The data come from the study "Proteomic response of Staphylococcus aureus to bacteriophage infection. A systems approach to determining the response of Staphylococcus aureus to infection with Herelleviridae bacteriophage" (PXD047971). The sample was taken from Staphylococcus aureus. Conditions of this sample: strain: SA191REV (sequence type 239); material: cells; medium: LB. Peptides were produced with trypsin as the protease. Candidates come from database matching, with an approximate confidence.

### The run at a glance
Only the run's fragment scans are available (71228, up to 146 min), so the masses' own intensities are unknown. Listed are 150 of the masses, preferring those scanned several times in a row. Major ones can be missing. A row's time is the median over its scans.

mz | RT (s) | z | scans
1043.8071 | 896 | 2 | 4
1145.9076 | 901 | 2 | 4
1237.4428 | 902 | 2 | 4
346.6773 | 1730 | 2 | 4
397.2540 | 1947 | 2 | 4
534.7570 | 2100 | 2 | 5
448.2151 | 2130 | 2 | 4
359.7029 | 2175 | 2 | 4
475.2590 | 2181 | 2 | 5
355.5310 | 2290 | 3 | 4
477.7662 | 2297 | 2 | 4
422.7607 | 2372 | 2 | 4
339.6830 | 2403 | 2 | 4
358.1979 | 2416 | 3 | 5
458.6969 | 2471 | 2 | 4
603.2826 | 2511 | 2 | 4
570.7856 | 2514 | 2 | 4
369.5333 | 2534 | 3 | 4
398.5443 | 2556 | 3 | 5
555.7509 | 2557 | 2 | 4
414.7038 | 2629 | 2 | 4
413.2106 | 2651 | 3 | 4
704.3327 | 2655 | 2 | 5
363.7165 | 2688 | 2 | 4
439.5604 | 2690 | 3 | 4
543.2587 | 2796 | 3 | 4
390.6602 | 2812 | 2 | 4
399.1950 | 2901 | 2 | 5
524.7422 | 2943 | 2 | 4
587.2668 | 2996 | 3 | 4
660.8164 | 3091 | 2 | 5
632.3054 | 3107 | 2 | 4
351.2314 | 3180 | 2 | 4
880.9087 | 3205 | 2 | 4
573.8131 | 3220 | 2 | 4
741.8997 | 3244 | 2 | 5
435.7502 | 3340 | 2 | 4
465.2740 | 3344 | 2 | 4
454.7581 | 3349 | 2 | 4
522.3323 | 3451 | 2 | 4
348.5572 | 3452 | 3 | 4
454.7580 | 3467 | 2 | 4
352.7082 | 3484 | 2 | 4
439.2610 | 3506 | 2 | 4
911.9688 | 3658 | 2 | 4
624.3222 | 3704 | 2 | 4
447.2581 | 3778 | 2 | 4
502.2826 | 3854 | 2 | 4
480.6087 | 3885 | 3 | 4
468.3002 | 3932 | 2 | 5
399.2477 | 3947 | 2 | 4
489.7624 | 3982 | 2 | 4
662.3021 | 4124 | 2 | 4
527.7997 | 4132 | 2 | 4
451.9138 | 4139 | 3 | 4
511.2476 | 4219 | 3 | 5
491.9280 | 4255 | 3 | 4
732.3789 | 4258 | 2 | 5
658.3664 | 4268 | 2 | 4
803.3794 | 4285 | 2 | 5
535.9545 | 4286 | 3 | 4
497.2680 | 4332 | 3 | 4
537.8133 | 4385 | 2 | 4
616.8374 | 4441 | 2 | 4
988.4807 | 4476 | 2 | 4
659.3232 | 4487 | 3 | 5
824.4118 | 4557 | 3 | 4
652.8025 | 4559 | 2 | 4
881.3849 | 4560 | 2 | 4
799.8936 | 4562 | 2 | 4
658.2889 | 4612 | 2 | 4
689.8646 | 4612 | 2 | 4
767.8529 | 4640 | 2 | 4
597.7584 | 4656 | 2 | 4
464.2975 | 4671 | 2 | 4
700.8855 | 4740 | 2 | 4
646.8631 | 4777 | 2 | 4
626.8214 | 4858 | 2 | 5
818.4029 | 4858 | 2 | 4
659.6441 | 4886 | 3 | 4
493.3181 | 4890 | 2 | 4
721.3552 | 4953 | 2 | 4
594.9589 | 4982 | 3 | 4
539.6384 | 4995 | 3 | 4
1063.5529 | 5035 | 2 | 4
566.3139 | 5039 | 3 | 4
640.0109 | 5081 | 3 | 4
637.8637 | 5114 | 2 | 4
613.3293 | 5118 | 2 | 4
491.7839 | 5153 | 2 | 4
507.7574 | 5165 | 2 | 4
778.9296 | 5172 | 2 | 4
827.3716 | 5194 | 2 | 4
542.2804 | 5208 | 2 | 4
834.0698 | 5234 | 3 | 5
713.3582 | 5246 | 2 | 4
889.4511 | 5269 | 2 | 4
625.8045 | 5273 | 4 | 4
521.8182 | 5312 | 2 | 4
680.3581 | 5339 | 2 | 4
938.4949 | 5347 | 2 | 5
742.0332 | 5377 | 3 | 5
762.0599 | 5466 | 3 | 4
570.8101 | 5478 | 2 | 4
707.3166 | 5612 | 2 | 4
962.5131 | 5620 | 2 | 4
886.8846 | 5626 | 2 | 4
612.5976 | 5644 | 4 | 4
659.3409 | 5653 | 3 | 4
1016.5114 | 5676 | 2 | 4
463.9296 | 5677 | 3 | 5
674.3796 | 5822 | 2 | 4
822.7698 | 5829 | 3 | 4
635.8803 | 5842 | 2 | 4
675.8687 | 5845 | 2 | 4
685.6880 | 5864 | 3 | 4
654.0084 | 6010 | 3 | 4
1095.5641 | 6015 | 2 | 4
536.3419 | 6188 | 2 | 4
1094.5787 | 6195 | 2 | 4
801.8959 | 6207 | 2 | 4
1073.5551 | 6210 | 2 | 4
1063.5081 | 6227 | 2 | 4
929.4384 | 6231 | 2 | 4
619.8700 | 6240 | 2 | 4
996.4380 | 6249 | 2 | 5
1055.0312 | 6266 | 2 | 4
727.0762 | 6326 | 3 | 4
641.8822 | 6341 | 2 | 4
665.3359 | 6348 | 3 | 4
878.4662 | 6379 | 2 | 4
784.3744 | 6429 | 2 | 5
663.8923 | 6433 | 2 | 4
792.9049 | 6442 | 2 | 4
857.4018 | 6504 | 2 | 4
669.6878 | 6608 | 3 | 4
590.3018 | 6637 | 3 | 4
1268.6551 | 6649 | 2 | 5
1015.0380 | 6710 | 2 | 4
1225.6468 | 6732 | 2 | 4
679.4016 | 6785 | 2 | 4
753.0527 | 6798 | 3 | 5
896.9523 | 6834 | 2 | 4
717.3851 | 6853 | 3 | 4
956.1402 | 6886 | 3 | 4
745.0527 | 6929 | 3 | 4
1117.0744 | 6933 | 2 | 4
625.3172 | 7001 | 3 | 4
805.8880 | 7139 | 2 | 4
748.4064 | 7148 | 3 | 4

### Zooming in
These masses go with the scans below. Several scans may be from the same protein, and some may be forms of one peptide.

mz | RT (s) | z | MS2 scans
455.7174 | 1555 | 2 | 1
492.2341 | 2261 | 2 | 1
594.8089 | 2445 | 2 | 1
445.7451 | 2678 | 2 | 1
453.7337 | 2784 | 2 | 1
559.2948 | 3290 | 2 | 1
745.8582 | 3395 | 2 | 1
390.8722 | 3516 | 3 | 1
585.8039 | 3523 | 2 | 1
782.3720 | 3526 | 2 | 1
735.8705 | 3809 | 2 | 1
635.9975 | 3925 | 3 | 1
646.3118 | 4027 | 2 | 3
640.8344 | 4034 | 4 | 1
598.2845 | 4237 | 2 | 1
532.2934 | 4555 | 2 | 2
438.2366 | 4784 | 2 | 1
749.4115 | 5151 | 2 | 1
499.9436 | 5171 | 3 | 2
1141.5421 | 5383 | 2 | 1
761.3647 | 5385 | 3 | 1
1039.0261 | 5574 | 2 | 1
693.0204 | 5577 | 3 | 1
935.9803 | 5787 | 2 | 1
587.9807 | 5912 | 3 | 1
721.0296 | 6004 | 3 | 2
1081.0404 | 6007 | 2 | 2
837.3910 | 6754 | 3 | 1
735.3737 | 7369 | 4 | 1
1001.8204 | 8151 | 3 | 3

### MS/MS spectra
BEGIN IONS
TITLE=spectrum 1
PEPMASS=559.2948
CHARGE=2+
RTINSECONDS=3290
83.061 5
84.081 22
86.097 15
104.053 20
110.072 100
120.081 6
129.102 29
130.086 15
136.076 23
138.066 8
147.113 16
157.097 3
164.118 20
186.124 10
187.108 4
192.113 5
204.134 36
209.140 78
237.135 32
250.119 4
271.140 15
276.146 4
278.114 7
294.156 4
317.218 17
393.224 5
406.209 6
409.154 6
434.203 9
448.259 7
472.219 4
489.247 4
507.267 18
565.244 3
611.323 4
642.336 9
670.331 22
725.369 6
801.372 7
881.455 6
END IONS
Peak identities: y1 +K = 147.113, y2 +G = 204.134, y3 +L = 317.218, y4 +M = 448.259, y5 +Y = 611.323, y6 +N = 725.369, y8 +GV = 881.455, b2 +HV = 237.135, b3 +G = 294.156, b4 +V = 393.224, b5 +N = 507.267, b6 +Y = 670.331, b7 +M = 801.372, y1-H2O = 129.102, y1-NH3 = 130.086, y2-H2O = 186.124, y2-NH3 = 187.108, b3-H2O = 276.146, a2 = 209.140, a6 = 642.336, internal VG = 157.097, internal NY-CO = 250.119, internal GVN = 271.140, internal NY = 278.114, internal NYM = 409.154, internal GVNY = 434.203, imm(K-NH3) = 84.081, imm(L/I) = 86.097, imm(M) = 104.053, imm(H) = 110.072, imm(Y) = 136.076
Best hit: HVGVNYMLGK
How sure: high, 99%
Lower-ranked matches: none

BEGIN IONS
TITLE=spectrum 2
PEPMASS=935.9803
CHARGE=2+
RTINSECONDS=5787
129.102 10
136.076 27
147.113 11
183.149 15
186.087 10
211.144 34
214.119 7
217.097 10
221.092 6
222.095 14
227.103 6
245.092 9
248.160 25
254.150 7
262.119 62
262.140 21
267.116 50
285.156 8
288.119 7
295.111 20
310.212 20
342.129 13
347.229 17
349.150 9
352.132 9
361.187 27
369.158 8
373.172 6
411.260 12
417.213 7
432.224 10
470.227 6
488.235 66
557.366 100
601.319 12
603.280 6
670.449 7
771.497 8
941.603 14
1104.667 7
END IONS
Peak identities: y1 +K = 147.113, y2 +T = 248.160, y3 +V = 347.229, y5 +PL = 557.366, y6 +I = 670.449, y7 +T = 771.497, y9 +GL = 941.603, y10 +Y = 1104.667, b2 +MY = 295.111, b3 +G = 352.132, y1-H2O = 129.102, a2 = 267.116, internal IP-CO = 183.149, internal GQ = 186.087, internal IP = 211.144, internal YG = 221.092, internal TDA = 288.119, internal PLV = 310.212, internal YGQ = 349.150, internal PLVT = 411.260, imm(Y) = 136.076
Best hit: MYGQTDAYGLTIPLVTK
How sure: high, 99%
Lower-ranked matches: none

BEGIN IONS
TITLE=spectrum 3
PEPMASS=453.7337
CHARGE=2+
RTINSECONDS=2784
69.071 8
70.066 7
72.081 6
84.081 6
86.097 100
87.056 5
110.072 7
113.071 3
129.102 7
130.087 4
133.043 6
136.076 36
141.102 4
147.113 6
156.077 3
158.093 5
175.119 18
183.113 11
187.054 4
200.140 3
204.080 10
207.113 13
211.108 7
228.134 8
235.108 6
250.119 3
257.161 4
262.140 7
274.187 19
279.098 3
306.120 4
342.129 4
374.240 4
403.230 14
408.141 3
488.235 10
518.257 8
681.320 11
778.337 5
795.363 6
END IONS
Peak identities: y1 +K = 147.113, y2 +D = 262.140, y4 +PE = 488.235, b2 +YA = 235.108, y1-H2O = 129.102, y1-NH3 = 130.087, a2 = 207.113, internal PED = 342.129, imm(P) = 70.066, imm(K-NH3) = 84.081, imm(L/I) = 86.097, imm(Y) = 136.076
Best hit: YALAPEDK
How sure: low, 60%
Lower-ranked matches: something else (low, 40%)

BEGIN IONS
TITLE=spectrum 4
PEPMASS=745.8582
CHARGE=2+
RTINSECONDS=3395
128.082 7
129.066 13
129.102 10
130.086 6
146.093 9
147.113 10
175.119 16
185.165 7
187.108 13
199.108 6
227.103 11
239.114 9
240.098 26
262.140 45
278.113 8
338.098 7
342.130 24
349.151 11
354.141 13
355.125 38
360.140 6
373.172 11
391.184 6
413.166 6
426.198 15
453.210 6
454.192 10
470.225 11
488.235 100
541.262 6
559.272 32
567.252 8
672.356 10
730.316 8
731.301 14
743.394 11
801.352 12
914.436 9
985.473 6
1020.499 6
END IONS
Peak identities: y1 +K = 147.113, y2 +D = 262.140, y3 +E = 391.184, y4 +P = 488.235, y5 +A = 559.272, y6 +L = 672.356, y7 +A = 743.394, y9 +NY = 1020.499, y1-H2O = 129.102, y1-NH3 = 130.086, y3-H2O = 373.172, y4-H2O = 470.225, y5-H2O = 541.262, b2-H2O = 239.114, b2-NH3 = 240.098, b3-H2O = 354.141, b3-NH3 = 355.125, b4-H2O = 453.210, b4-NH3 = 454.192, b5-H2O = 567.252, b6-H2O = 730.316, b6-NH3 = 731.301, b7-H2O = 801.352, b8-H2O = 914.436, b9-H2O = 985.473, internal PE-CO = 199.108, internal PE = 227.103, internal NY = 278.113, internal PED = 342.130, internal NYA = 349.151, internal APED = 413.166
Best hit: QQDVNYALAPEDK
How sure: high, 99%
Lower-ranked matches: none

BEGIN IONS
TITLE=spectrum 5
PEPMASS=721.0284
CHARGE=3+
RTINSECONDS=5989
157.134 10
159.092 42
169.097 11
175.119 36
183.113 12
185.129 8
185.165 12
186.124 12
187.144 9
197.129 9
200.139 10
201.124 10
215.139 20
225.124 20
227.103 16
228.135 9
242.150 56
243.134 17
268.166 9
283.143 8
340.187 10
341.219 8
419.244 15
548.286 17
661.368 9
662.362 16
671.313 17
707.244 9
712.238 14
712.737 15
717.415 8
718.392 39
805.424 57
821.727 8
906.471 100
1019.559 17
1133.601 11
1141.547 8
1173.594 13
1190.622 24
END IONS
Peak identities: y1 +R = 175.119, y3 +LM = 419.244, y4 +E = 548.286, y5 +I = 661.368, y6 +G = 718.392, y7 +S = 805.424, y8 +T = 906.471, y9 +I = 1019.559, y10 +N = 1133.601, y11 +G = 1190.622, b2 +IQ = 242.150, b3 +V = 341.219, y11-NH3 = 1173.594, b2-NH3 = 225.124, internal IT-CO = 187.144, internal IT-H2O = 197.129, internal QV-CO = 200.139, internal IT = 215.139, internal QV = 228.135, internal IE = 243.134, imm(W) = 159.092
Best hit: IQVGGSDQWGNITSGIELMR
How sure: high, 99%
Lower-ranked matches: none

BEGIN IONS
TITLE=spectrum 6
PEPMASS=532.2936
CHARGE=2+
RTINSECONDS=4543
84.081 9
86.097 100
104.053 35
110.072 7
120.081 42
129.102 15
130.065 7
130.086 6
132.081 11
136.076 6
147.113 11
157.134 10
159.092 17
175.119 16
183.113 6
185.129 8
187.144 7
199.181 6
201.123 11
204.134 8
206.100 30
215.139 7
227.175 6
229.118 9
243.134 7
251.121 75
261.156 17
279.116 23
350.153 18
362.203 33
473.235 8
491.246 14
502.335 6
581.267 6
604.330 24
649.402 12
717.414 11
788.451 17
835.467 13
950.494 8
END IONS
Peak identities: y1 +R = 175.119, y4 +TII = 502.335, y5 +F = 649.402, y7 +GE = 835.467, y8 +D = 950.494, b2 +ID = 229.118, a2 = 201.123, imm(L/I) = 86.097, imm(F) = 120.081
Best hit: IDGEFTIIR
How sure: high, 99%
Lower-ranked matches: none

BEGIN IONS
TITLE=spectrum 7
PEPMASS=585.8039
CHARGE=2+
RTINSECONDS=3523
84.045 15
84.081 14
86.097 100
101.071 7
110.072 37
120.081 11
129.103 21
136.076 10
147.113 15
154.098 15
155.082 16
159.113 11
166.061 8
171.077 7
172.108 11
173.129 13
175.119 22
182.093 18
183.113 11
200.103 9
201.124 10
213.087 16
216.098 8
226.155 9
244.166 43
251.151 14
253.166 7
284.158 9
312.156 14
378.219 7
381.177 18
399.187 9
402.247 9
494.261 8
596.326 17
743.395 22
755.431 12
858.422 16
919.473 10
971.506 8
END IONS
Peak identities: y1 +R = 175.119, y3 +LN = 402.247, y5 +GH = 596.326, y6 +F = 743.395, y7 +D = 858.422, y8 +I = 971.506, b2 +QA = 200.103, b2-H2O = 182.093, a1 = 101.071, a2 = 172.108, internal HL = 251.151, imm(Q-NH3) = 84.045, imm(L/I) = 86.097, imm(H) = 110.072, imm(F) = 120.081
Best hit: QAIDFGHLNR
How sure: high, 99%
Lower-ranked matches: none

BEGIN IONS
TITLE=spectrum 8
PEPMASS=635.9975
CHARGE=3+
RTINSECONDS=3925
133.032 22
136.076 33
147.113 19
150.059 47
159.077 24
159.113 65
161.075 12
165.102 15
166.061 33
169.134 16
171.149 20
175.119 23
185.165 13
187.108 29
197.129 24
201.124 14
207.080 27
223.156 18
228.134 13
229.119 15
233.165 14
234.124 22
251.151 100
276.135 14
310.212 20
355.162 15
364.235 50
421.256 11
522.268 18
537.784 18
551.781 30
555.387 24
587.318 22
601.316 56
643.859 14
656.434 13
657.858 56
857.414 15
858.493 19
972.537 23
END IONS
Peak identities: y1 +M = 150.059, y2 +G = 207.080, b2 +FQ = 276.135, b9²⁺ = 551.781, b10²⁺ +V = 601.316, b11²⁺ +L = 657.858, internal IGG = 228.134, internal PIV = 310.212
Best hit: FQEHGHRPIVLIGGGTGM
How sure: fairly high, 90%
Lower-ranked matches: none

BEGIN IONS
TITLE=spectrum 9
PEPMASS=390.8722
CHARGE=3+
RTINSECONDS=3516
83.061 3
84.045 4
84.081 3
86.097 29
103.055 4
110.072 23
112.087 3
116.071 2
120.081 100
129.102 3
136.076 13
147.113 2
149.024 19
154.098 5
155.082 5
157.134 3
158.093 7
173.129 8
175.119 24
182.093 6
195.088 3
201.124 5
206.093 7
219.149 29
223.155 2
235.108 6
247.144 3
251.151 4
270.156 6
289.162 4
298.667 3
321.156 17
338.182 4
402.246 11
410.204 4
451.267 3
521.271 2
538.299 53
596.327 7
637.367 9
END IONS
Same neutral mass as scan 7, at another charge and at about the same time. Shared peaks include that scan's y1, y3 and y5.
Peak identities: y1 +R = 175.119, y2 +N = 289.162, y3 +L = 402.246, y4²⁺ +H = 270.156, y5 +G = 596.327, y5²⁺ = 298.667, y1-NH3 = 158.093, b2-H2O = 182.093, b4-H2O = 410.204, internal GH = 195.088, internal HL-CO = 223.155, internal HL = 251.151, imm(Q-NH3) = 84.045, imm(L/I) = 86.097, imm(H) = 110.072, imm(R-NH3) = 112.087, imm(F) = 120.081
Best hit: QAIDFGHLNR
How sure: high, 99%
Lower-ranked matches: none

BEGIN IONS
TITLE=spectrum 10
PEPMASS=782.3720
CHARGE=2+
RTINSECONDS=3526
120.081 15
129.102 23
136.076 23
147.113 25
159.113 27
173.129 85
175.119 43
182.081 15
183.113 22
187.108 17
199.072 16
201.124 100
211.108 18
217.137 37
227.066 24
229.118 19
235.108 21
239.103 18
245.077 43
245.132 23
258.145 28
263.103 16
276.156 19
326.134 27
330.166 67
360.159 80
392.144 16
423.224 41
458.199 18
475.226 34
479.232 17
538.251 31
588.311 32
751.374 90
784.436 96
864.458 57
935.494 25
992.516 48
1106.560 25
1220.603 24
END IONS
Peak identities: y1 +R = 175.119, y4 +NGE = 475.226, y5 +I = 588.311, y6 +Y = 751.374, y7 +I = 864.458, y8 +A = 935.494, y9 +G = 992.516, y10 +N = 1106.560, y11 +N = 1220.603, b2 +ED = 245.077, y4-NH3 = 458.199, b2-H2O = 227.066, b3-H2O = 326.134, imm(Y) = 136.076
Best hit: EDVNNGAIYINGER
How sure: high, 99%
Lower-ranked matches: none

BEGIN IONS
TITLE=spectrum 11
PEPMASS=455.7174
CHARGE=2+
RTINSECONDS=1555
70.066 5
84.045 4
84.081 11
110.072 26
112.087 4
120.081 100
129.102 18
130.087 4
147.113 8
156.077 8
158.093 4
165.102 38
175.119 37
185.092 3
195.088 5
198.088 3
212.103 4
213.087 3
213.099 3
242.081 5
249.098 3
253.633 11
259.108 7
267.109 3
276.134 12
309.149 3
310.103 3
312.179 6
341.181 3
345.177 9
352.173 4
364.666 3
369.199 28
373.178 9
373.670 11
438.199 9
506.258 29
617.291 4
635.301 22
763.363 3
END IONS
Peak identities: y1 +R = 175.119, y2 +H = 312.179, y3 +G = 369.199, y4 +H = 506.258, y4²⁺ = 253.633, y5 +E = 635.301, y6 +Q = 763.363, b2 +FQ = 276.134, y1-NH3 = 158.093, y3-NH3 = 352.173, y5-H2O = 617.291, y5-H2O²⁺ = 309.149, y6-H2O²⁺ = 373.178, y6-NH3²⁺ = 373.670, b2-NH3 = 259.108, internal HG = 195.088, internal EH-H2O = 249.098, internal EH = 267.109, imm(E-H2O) = 84.045, imm(H) = 110.072, imm(R-NH3) = 112.087, imm(F) = 120.081
Best hit: FQEHGHR
How sure: high, 99%
Lower-ranked matches: none

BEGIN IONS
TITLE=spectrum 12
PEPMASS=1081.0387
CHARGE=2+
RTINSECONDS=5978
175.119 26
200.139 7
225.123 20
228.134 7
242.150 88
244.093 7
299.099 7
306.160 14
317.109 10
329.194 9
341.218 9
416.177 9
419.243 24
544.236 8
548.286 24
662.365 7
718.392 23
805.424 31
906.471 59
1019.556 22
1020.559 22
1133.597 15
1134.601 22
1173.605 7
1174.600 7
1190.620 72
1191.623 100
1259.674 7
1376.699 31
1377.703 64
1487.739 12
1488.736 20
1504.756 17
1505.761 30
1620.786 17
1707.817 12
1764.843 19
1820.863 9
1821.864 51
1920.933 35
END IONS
The same neutral mass as scan 5, in a different charge state and at about the same time. The peaks in common include scan 5's y3, y4, y6, y7, y8, y9, y10 and y11.
Peak identities: y1 +R = 175.119, y2 +M = 306.160, y3 +L = 419.243, y4 +E = 548.286, y6 +GI = 718.392, y7 +S = 805.424, y8 +T = 906.471, y9 +I = 1019.556, y10 +N = 1133.597, y11 +G = 1190.620, y12 +W = 1376.699, y13 +Q = 1504.756, y17 = 1820.863, b2 +IQ = 242.150, b3 +V = 341.218, y13-NH3 = 1487.739, b2-NH3 = 225.123, internal QV-CO = 200.139, internal QV = 228.134, internal DQ = 244.093, internal GGSD = 317.109, y9 isotope = 1020.559, y10 isotope = 1134.601, y11 isotope = 1191.623, y13-NH3 isotope = 1488.736, y13 isotope = 1505.761
Best hit: IQVGGSDQWGNITSGIELMR
How sure: high, 99%
Lower-ranked matches: none

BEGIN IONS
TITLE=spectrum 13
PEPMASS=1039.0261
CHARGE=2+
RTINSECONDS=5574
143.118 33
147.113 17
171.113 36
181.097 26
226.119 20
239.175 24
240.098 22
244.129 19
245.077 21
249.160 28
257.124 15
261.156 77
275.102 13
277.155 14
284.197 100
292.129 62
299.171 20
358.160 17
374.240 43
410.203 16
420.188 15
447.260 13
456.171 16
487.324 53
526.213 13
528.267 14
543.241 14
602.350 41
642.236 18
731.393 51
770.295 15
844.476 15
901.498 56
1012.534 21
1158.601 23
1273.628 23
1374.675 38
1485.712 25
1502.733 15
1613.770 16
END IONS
Peak identities: y1 +K = 147.113, y2 +N = 261.156, y3 +L = 374.240, y4 +L = 487.324, y5 +D = 602.350, y6 +E = 731.393, y7 +I = 844.476, y8 +G = 901.498, y10 +EQ = 1158.601, y11 +D = 1273.628, y12 +T = 1374.675, y13 +Q = 1502.733, b2 +GL = 171.113, b3 +I = 284.197, b4 +Y = 447.260, y2-NH3 = 244.129, y9-NH3 = 1012.534, y13-NH3 = 1485.712, y14-NH3 = 1613.770, a2 = 143.118, internal DE = 245.077, internal IY-CO = 249.160, internal QQ = 257.124, internal IY = 277.155, internal YQ = 292.129, internal QGI = 299.171, internal IED = 358.160, internal YQQ = 420.188
Best hit: GLIYQQTDEQGIEDLLNK
How sure: high, 99%
Lower-ranked matches: none

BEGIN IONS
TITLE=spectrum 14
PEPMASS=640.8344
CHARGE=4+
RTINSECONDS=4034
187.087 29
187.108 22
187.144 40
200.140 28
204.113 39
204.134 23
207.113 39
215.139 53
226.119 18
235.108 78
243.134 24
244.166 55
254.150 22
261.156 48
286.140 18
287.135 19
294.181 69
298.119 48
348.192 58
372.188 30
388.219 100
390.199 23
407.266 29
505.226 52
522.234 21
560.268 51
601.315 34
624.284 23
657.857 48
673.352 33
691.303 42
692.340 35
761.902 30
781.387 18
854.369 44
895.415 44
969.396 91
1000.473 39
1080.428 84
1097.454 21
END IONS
Peak identities: y2 +GK = 204.134, y4 +PS = 388.219, y6 +GD = 560.268, y7 +I = 673.352, b10²⁺ = 601.315, b11²⁺ +L = 657.857, y2-NH3 = 187.108
Best hit: FQEHGHRPIVLIGGGTGMIGDPSGK
How sure: fairly high, 90%
Lower-ranked matches: none

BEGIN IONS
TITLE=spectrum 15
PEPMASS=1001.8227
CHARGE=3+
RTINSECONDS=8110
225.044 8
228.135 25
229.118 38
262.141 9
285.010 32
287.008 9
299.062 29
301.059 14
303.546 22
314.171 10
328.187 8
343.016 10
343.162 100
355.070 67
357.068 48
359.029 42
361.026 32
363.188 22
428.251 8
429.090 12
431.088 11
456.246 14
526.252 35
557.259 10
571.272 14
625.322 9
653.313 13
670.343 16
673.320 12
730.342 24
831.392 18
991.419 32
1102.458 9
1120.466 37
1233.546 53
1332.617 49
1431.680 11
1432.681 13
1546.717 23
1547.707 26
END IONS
Peak identities: none made
Best hit: unassigned
Part of the spectrum fits: DLNIDVVLEC(cam)TGFYTDK, 2+, precursor 1001.48. Ions: b2 = 229.118, y2 = 262.141, b3 = 343.162, y3 = 363.188, b4 = 456.246, y4 = 526.252, b5 = 571.272, b6 = 670.343, y5 = 673.320, y6 = 730.342, y7 = 831.392, y8 = 991.419, y9 = 1120.466, y10 = 1233.546, y11 = 1332.617, y12 = 1431.680, y13 = 1546.717

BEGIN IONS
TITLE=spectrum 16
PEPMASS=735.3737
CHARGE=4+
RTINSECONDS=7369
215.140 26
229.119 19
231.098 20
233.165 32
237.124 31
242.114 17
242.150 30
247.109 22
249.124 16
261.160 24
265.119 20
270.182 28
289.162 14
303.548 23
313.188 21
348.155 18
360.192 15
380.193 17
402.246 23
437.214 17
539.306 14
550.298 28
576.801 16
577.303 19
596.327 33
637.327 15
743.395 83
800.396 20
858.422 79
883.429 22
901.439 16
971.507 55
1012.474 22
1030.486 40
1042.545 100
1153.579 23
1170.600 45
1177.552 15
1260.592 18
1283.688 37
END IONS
Against scan 9, this peptide measures about 1767.87 Da heavier. Recurring here: scan 9's y2, y3 and y5.
Peak identities: y2 +NR = 289.162, y3 +L = 402.246, y4 +H = 539.306, y5 +G = 596.327, y6 +F = 743.395, y7 +D = 858.422, y8 +I = 971.507, y9 +A = 1042.545, y10 +Q = 1170.600, y11 +L = 1283.688, b3 +LEH = 380.193, b4 +G = 437.214, b5 +I = 550.298, b6 +S = 637.327, b7 +Y = 800.396, b8 +T = 901.439, b9 +E = 1030.486, b10 +F = 1177.552, y10-NH3 = 1153.579, y10-H2O²⁺ = 576.801, b8-H2O = 883.429, b9-H2O = 1012.474, b11-H2O = 1260.592, a2 = 215.140, internal ID = 229.119, internal TE = 231.098, internal YT-CO = 237.124, internal LQ = 242.150, internal YT-H2O = 247.109, internal FT = 249.124, internal YT = 265.119, internal LQA = 313.188, y10-H2O²⁺ isotope = 577.303
Best hit: LEHGISYTEFTYTILQAIDFGHLNR
How sure: high, 99%
Lower-ranked matches: none

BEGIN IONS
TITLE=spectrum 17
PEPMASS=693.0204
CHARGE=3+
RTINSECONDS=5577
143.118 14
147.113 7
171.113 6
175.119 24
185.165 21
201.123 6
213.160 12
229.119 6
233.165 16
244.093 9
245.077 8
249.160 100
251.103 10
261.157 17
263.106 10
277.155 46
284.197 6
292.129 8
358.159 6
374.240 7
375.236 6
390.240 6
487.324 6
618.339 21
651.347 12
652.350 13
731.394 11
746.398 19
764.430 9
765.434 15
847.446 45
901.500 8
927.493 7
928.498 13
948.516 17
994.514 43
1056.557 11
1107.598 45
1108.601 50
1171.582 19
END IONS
Same neutral mass as scan 13, at another charge and at about the same time. The peaks in common include that scan's b2, b3, y1, y2, y3, y4, y6 and y8.
Peak identities: y1 +K = 147.113, y2 +N = 261.157, y3 +L = 374.240, y4 +L = 487.324, y6 +ED = 731.394, y8 +GI = 901.500, b2 +GL = 171.113, b3 +I = 284.197, a2 = 143.118
Best hit: GLIYQQTDEQGIEDLLNK
How sure: fairly high, 90%
Lower-ranked matches: none
Further peaks fit a co-eluting peptide: YILFTQGC(cam)LLR, 2+, precursor 692.37. Ions: y1 = 175.119, b2 = 277.155, b3 = 390.240, y5 = 618.339, y6 = 746.398, y7 = 847.446, y8 = 994.514, y9 = 1107.598

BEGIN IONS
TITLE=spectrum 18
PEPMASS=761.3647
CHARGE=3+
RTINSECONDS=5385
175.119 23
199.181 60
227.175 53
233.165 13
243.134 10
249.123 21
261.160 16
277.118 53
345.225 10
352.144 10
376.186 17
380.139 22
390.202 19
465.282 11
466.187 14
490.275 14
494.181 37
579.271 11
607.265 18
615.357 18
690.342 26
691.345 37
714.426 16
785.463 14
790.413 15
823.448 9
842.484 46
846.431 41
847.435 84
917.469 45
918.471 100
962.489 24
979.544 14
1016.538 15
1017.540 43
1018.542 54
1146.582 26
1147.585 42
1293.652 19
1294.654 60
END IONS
Peak identities: y1 +R = 175.119, y5 = 615.357, y6 +V = 714.426, y7 +A = 785.463, y8 +G = 842.484, y9 +H = 979.544, y9²⁺ = 490.275, b3 +(pyro)-QMH = 380.139, b4 +N = 494.181, b5 +I = 607.265, y13-H2O²⁺ = 691.345, a3 = 352.144, a4 = 466.187, a5 = 579.271, internal IFE = 390.202
Best hit: (pyro)-QMHNIFEFGTDHGAVLVNNR
How sure: fairly high, 90%
Lower-ranked matches: none
Further peaks fit a co-eluting peptide: ILFEVAGVSEEVAR, 2+, precursor 759.91. Ions: b2 = 227.175, y3 = 345.225, y6 = 690.342, y8 = 846.431, y9 = 917.469, y10 = 1016.538

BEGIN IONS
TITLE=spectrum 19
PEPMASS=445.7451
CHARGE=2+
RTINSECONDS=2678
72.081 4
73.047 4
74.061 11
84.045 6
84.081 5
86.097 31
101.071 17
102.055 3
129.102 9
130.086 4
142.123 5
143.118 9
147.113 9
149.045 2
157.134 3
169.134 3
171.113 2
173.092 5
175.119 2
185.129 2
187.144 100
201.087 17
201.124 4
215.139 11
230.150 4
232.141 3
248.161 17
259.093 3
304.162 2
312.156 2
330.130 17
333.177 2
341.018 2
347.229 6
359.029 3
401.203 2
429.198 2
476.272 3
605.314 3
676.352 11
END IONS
Peak identities: y1 +K = 147.113, y2 +T = 248.161, y3 +V = 347.229, y4 +E = 476.272, y5 +E = 605.314, y6 +A = 676.352, b2 +TL = 215.139, y1-H2O = 129.102, y1-NH3 = 130.086, y2-H2O = 230.150, a1 = 74.061, a2 = 187.144, internal LA-CO = 157.134, internal AE-CO = 173.092, internal LA = 185.129, internal AE = 201.087, internal VT = 201.124, internal EE = 259.093, internal AEE = 330.130, internal AEEV = 429.198, imm(V) = 72.081, imm(E-H2O) = 84.045, imm(K-NH3) = 84.081, imm(L/I) = 86.097, imm(E) = 102.055
Best hit: TLAEEVTK
How sure: high, 99%
Lower-ranked matches: none

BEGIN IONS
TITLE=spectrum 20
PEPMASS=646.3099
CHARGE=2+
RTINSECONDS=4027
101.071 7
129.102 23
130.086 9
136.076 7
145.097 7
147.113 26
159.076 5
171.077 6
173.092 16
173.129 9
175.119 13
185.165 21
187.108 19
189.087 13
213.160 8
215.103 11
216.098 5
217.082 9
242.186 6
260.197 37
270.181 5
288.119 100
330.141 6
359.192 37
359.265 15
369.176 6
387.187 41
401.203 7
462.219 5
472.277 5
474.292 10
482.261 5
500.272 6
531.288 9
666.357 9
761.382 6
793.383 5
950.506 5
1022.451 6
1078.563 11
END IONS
Peak identities: y1 +K = 147.113, y4 +DAE = 462.219, y6 +WL = 761.382, b2 +SE = 217.082, y1-H2O = 129.102, y1-NH3 = 130.086, a2 = 189.087
Best hit: SESGAVWLDAEK
How sure: fairly high, 85%
Lower-ranked matches: something else (very low, 15%)

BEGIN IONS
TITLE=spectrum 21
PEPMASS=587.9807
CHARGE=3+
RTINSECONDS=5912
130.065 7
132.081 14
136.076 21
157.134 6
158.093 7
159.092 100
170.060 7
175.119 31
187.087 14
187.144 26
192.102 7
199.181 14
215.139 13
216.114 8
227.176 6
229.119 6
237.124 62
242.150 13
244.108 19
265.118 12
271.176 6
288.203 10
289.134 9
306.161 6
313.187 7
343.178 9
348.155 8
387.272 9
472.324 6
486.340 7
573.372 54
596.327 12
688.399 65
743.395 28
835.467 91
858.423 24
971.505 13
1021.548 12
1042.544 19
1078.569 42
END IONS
Against scan 7, the neutral mass is about 591.33 Da heavier. The peaks in common include scan 7's y1, y5, y6, y7 and y8.
Peak identities: y1 +R = 175.119, y5 = 596.327, y6 +F = 743.395, y7 +D = 858.423, y8 +I = 971.505, y9 +A = 1042.544, b2 +TY = 265.118, y1-NH3 = 158.093, b3-H2O = 348.155, a2 = 237.124, internal LQA = 313.187, imm(Y) = 136.076
Best hit: TYTILQAIDFGHLNR
How sure: high, 98%
Lower-ranked matches: none

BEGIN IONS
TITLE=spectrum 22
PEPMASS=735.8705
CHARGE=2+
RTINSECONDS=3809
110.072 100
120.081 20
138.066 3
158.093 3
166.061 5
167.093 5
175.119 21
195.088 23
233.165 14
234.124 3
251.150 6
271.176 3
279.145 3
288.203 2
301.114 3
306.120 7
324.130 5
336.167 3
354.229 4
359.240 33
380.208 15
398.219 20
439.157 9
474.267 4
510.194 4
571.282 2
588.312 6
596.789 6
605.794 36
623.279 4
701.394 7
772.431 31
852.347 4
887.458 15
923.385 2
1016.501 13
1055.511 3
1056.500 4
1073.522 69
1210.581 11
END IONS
Peak identities: y1 +R = 175.119, y2 +I = 288.203, y3 +A = 359.240, y4 +D = 474.267, y5 +N = 588.312, y6 +L = 701.394, y7 +A = 772.431, y8 +D = 887.458, y9 +E = 1016.501, y10 +G = 1073.522, y11 +H = 1210.581, y11²⁺ = 605.794, b3 +FIH = 398.219, y1-NH3 = 158.093, y2-NH3 = 271.176, y5-NH3 = 571.282, y10-H2O = 1055.511, y10-NH3 = 1056.500, y11-H2O²⁺ = 596.789, b3-H2O = 380.208, a2 = 233.165, internal HG-CO = 167.093, internal HG = 195.088, internal IH = 251.150, internal NDA = 301.114, internal HGE-H2O = 306.120, internal HGE = 324.130, internal HGED = 439.157, imm(H) = 110.072, imm(F) = 120.081
Best hit: FIHGEDALNDAIR
How sure: high, 99%
Lower-ranked matches: none

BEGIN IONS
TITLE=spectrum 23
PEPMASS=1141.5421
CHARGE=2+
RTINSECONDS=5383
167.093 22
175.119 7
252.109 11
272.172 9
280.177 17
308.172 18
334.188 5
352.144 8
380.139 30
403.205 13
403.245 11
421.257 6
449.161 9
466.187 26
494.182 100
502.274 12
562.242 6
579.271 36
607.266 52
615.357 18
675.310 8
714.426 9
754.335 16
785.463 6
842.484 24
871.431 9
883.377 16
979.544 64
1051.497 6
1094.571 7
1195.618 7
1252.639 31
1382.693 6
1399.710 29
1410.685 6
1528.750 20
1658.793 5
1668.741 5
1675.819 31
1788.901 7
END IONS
The same neutral mass as scan 18, at another charge and at about the same time. Shared peaks include that scan's b4, b5, y1, y5, y6, y7, y8 and y9.
Peak identities: y1 +R = 175.119, y3 +NN = 403.205, y4 +V = 502.274, y5 +L = 615.357, y6 +V = 714.426, y7 +A = 785.463, y8 +G = 842.484, y9 +H = 979.544, y10 +D = 1094.571, y11 +T = 1195.618, y12 +G = 1252.639, y13 +F = 1399.710, y14 +E = 1528.750, y15 +F = 1675.819, y16 +I = 1788.901, b3 +(pyro)-QMH = 380.139, b4 +N = 494.182, b5 +I = 607.266, b6 +F = 754.335, b7 +E = 883.377, y13-NH3 = 1382.693, y15-NH3 = 1658.793, a3 = 352.144, a4 = 466.187, a5 = 579.271, internal HN = 252.109
Best hit: (pyro)-QMHNIFEFGTDHGAVLVNNR
How sure: high, 99%
Lower-ranked matches: none

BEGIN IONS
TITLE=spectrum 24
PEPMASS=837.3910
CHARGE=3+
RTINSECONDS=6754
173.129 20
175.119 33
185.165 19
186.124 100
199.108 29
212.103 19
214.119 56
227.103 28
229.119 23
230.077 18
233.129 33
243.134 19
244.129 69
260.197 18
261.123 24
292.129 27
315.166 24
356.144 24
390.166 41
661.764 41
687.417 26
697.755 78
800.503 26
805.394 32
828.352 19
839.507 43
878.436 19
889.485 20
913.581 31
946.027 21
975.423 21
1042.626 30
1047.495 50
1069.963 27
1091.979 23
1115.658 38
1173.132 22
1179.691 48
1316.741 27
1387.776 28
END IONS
Peak identities: y2 +IK = 260.197, y7 = 805.394, y9 +NQ = 1047.495
Best hit: TSPYEFYQFWINQSDEDVIK via the M+1 peak
How sure: low, 60%
Lower-ranked matches: something else (low, 40%)

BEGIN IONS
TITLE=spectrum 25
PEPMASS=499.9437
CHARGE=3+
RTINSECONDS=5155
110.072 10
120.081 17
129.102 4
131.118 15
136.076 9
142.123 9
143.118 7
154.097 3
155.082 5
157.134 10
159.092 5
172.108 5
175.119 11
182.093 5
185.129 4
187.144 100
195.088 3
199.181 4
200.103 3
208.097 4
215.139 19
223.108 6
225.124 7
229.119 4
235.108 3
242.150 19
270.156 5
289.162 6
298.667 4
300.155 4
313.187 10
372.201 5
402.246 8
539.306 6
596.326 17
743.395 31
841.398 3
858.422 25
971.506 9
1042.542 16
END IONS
Relative to scan 21, this peptide measures about 264.11 Da lighter. Recurring here: scan 21's y1, y5, y6, y7, y8 and y9.
Peak identities: y1 +R = 175.119, y2 +N = 289.162, y3 +L = 402.246, y4 +H = 539.306, y4²⁺ = 270.156, y5 +G = 596.326, y5²⁺ = 298.667, y6 +F = 743.395, y6²⁺ = 372.201, y7 +D = 858.422, y8 +I = 971.506, y9 +A = 1042.542, b2 +TI = 215.139, y7-NH3 = 841.398, a2 = 187.144, internal AI-CO = 157.134, internal QA-CO = 172.108, internal AI = 185.129, internal GH = 195.088, internal QA = 200.103, internal ID = 229.119, internal LQ = 242.150, internal AID = 300.155, internal LQA = 313.187, imm(H) = 110.072, imm(F) = 120.081
Best hit: TILQAIDFGHLNR
How sure: high, 99%
Lower-ranked matches: none

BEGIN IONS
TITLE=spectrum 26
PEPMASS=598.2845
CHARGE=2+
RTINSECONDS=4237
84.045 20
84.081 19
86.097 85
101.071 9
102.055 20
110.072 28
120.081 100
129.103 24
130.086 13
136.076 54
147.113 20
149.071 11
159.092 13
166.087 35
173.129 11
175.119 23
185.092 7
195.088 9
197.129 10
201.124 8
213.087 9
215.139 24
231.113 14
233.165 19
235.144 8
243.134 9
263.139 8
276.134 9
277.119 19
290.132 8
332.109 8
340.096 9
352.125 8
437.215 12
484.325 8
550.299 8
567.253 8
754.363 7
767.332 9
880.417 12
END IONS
Peak identities: y1 +F = 166.087, b2 +LE = 243.134, b4 +HG = 437.215, b5 +I = 550.299, y2-H2O = 277.119, a2 = 215.139, internal IS-CO = 173.129, internal HG = 195.088, internal IS = 201.124, imm(E-H2O) = 84.045, imm(L/I) = 86.097, imm(E) = 102.055, imm(H) = 110.072, imm(F) = 120.081, imm(Y) = 136.076
Best hit: LEHGISYTEF
How sure: medium, 65%
Lower-ranked matches: something else (very low, 35%)

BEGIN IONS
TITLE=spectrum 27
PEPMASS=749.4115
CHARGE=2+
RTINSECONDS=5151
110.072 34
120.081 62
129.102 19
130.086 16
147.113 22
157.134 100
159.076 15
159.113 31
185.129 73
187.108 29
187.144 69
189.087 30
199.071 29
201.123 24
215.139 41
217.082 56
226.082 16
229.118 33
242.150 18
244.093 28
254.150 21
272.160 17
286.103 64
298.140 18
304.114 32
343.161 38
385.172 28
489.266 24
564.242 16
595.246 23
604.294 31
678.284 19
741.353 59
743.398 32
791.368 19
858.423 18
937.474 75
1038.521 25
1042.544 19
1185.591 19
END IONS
The same neutral mass as scan 25, in a different charge state and at about the same time. Recurring here: scan 25's b2, y6, y7 and y9.
Peak identities: y6 = 743.398, y7 +D = 858.423, y9 +AI = 1042.544, b2 +TI = 215.139, a2 = 187.144, imm(H) = 110.072, imm(F) = 120.081
Best hit: TILQAIDFGHLNR
How sure: low, 60%
Lower-ranked matches: ALKM(ox)HGGVAKDNLK (very low, 10%); something else (very low, 30%)

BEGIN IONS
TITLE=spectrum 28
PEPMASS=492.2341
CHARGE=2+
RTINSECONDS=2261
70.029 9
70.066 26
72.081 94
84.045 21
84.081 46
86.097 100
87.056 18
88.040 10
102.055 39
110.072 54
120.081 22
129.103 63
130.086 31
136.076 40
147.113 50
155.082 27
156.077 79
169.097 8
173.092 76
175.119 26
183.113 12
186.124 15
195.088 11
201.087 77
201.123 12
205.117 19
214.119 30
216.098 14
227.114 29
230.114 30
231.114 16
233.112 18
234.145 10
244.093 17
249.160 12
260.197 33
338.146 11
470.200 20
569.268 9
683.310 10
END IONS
Peak identities: none made
Best hit: unassigned

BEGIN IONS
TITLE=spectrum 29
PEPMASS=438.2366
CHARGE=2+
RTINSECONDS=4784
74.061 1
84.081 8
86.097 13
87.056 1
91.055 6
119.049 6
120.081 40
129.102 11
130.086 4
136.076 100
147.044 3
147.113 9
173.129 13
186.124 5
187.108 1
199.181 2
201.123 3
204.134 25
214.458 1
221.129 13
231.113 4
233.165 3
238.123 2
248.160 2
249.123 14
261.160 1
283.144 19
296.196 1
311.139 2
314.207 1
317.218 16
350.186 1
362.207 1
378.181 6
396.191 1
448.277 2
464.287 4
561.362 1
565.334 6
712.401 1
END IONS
Peak identities: y1 +K = 147.113, y2 +G = 204.134, y3 +L = 317.218, y4 +F = 464.287, y5 +T = 565.334, y6 +F = 712.401, b2 +YF = 311.139, y1-H2O = 129.102, y1-NH3 = 130.086, y2-H2O = 186.124, y2-NH3 = 187.108, a2 = 283.144, internal FT-CO = 221.129, internal FT-H2O = 231.113, internal FL-CO = 233.165, internal FT = 249.123, internal FL = 261.160, internal TFL = 362.207, internal FTF-H2O = 378.181, internal FTF = 396.191, imm(T) = 74.061, imm(K-NH3) = 84.081, imm(L/I) = 86.097, imm(F) = 120.081, imm(Y) = 136.076
Best hit: YFTFLGK
How sure: high, 99%
Lower-ranked matches: none

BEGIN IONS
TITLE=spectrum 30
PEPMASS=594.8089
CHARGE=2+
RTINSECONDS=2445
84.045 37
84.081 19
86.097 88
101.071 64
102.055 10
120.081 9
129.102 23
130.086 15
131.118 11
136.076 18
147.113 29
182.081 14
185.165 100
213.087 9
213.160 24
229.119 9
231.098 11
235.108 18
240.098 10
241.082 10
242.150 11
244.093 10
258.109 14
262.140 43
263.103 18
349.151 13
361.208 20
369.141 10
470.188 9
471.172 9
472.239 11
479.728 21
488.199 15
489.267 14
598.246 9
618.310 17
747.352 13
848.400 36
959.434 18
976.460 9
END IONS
Peak identities: y1 +K = 147.113, y2 +D = 262.140, y3 +V = 361.208, y4 +Q = 489.267, y5 +E = 618.310, y6 +E = 747.352, y7 +T = 848.400, y8 +Q = 976.460, b2 +VL = 213.160, y1-H2O = 129.102, y1-NH3 = 130.086, y4-NH3 = 472.239, y8-NH3 = 959.434, y8-H2O²⁺ = 479.728, a2 = 185.165, internal TE-H2O = 213.087, internal TE = 231.098, internal EQ-H2O = 240.098, internal LQ = 242.150, internal EQ = 258.109, internal QTEE = 488.199, imm(E-H2O) = 84.045, imm(K-NH3) = 84.081, imm(L/I) = 86.097, imm(Q) = 101.071, imm(E) = 102.055
Best hit: VLQTEEQVDK
How sure: high, 99%
Lower-ranked matches: none

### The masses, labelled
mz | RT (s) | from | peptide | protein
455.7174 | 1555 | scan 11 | FQEHGHR | tyrS
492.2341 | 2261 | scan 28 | unassigned | -
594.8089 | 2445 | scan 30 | VLQTEEQVDK | tyrS
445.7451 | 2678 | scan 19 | TLAEEVTK | tyrS
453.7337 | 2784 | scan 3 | YALAPEDK (uncertain) | tyrS, if the peptide is right
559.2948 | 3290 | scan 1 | HVGVNYMLGK | tyrS
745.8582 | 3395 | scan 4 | QQDVNYALAPEDK | tyrS
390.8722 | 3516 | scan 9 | QAIDFGHLNR | tyrS
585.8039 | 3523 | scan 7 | QAIDFGHLNR | tyrS
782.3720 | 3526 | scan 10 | EDVNNGAIYINGER | tyrS
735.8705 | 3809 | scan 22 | FIHGEDALNDAIR | tyrS
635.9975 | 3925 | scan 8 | FQEHGHRPIVLIGGGTGM | tyrS
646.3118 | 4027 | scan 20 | SESGAVWLDAEK | tyrS
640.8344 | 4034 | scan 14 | FQEHGHRPIVLIGGGTGMIGDPSGK | tyrS
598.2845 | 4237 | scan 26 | LEHGISYTEF (uncertain) | tyrS, if the peptide is right
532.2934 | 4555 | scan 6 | IDGEFTIIR | tyrS
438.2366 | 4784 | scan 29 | YFTFLGK | tyrS
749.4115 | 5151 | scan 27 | TILQAIDFGHLNR (uncertain) | tyrS, if the peptide is right
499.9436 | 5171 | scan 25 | TILQAIDFGHLNR | tyrS
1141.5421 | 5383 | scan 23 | (pyro)-QMHNIFEFGTDHGAVLVNNR | tyrS
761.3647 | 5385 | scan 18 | (pyro)-QMHNIFEFGTDHGAVLVNNR | tyrS
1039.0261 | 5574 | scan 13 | GLIYQQTDEQGIEDLLNK | tyrS
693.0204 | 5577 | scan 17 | GLIYQQTDEQGIEDLLNK | tyrS
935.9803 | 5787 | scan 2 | MYGQTDAYGLTIPLVTK | tyrS
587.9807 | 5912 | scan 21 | TYTILQAIDFGHLNR | tyrS
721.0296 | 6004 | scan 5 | IQVGGSDQWGNITSGIELMR | tyrS
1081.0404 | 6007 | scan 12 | IQVGGSDQWGNITSGIELMR | tyrS
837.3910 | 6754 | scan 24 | TSPYEFYQFWINQSDEDVIK via the M+1 peak (uncertain) | tyrS, if the peptide is right
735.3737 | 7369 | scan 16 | LEHGISYTEFTYTILQAIDFGHLNR | tyrS
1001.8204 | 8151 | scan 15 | unassigned | -

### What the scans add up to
- Scans 1, 2, 4, 5, 6, 7, 8, 9, 10, 11, 12, 13, 14, 16, 17, 18, 19, 20, 21, 22, 23, 25, 29 and 30: 20 peptides of Tyrosine--tRNA ligase (tyrS, Q99TD5). These scans cover residues 13-30, 60-84, 89-98, 106-125, 143-152, 159-183, 189-208, 210-226, 235-246, 270-276, 298-318 and 373-408 of its 420 residues. Scans 3, 24, 26 and 27 may belong here too.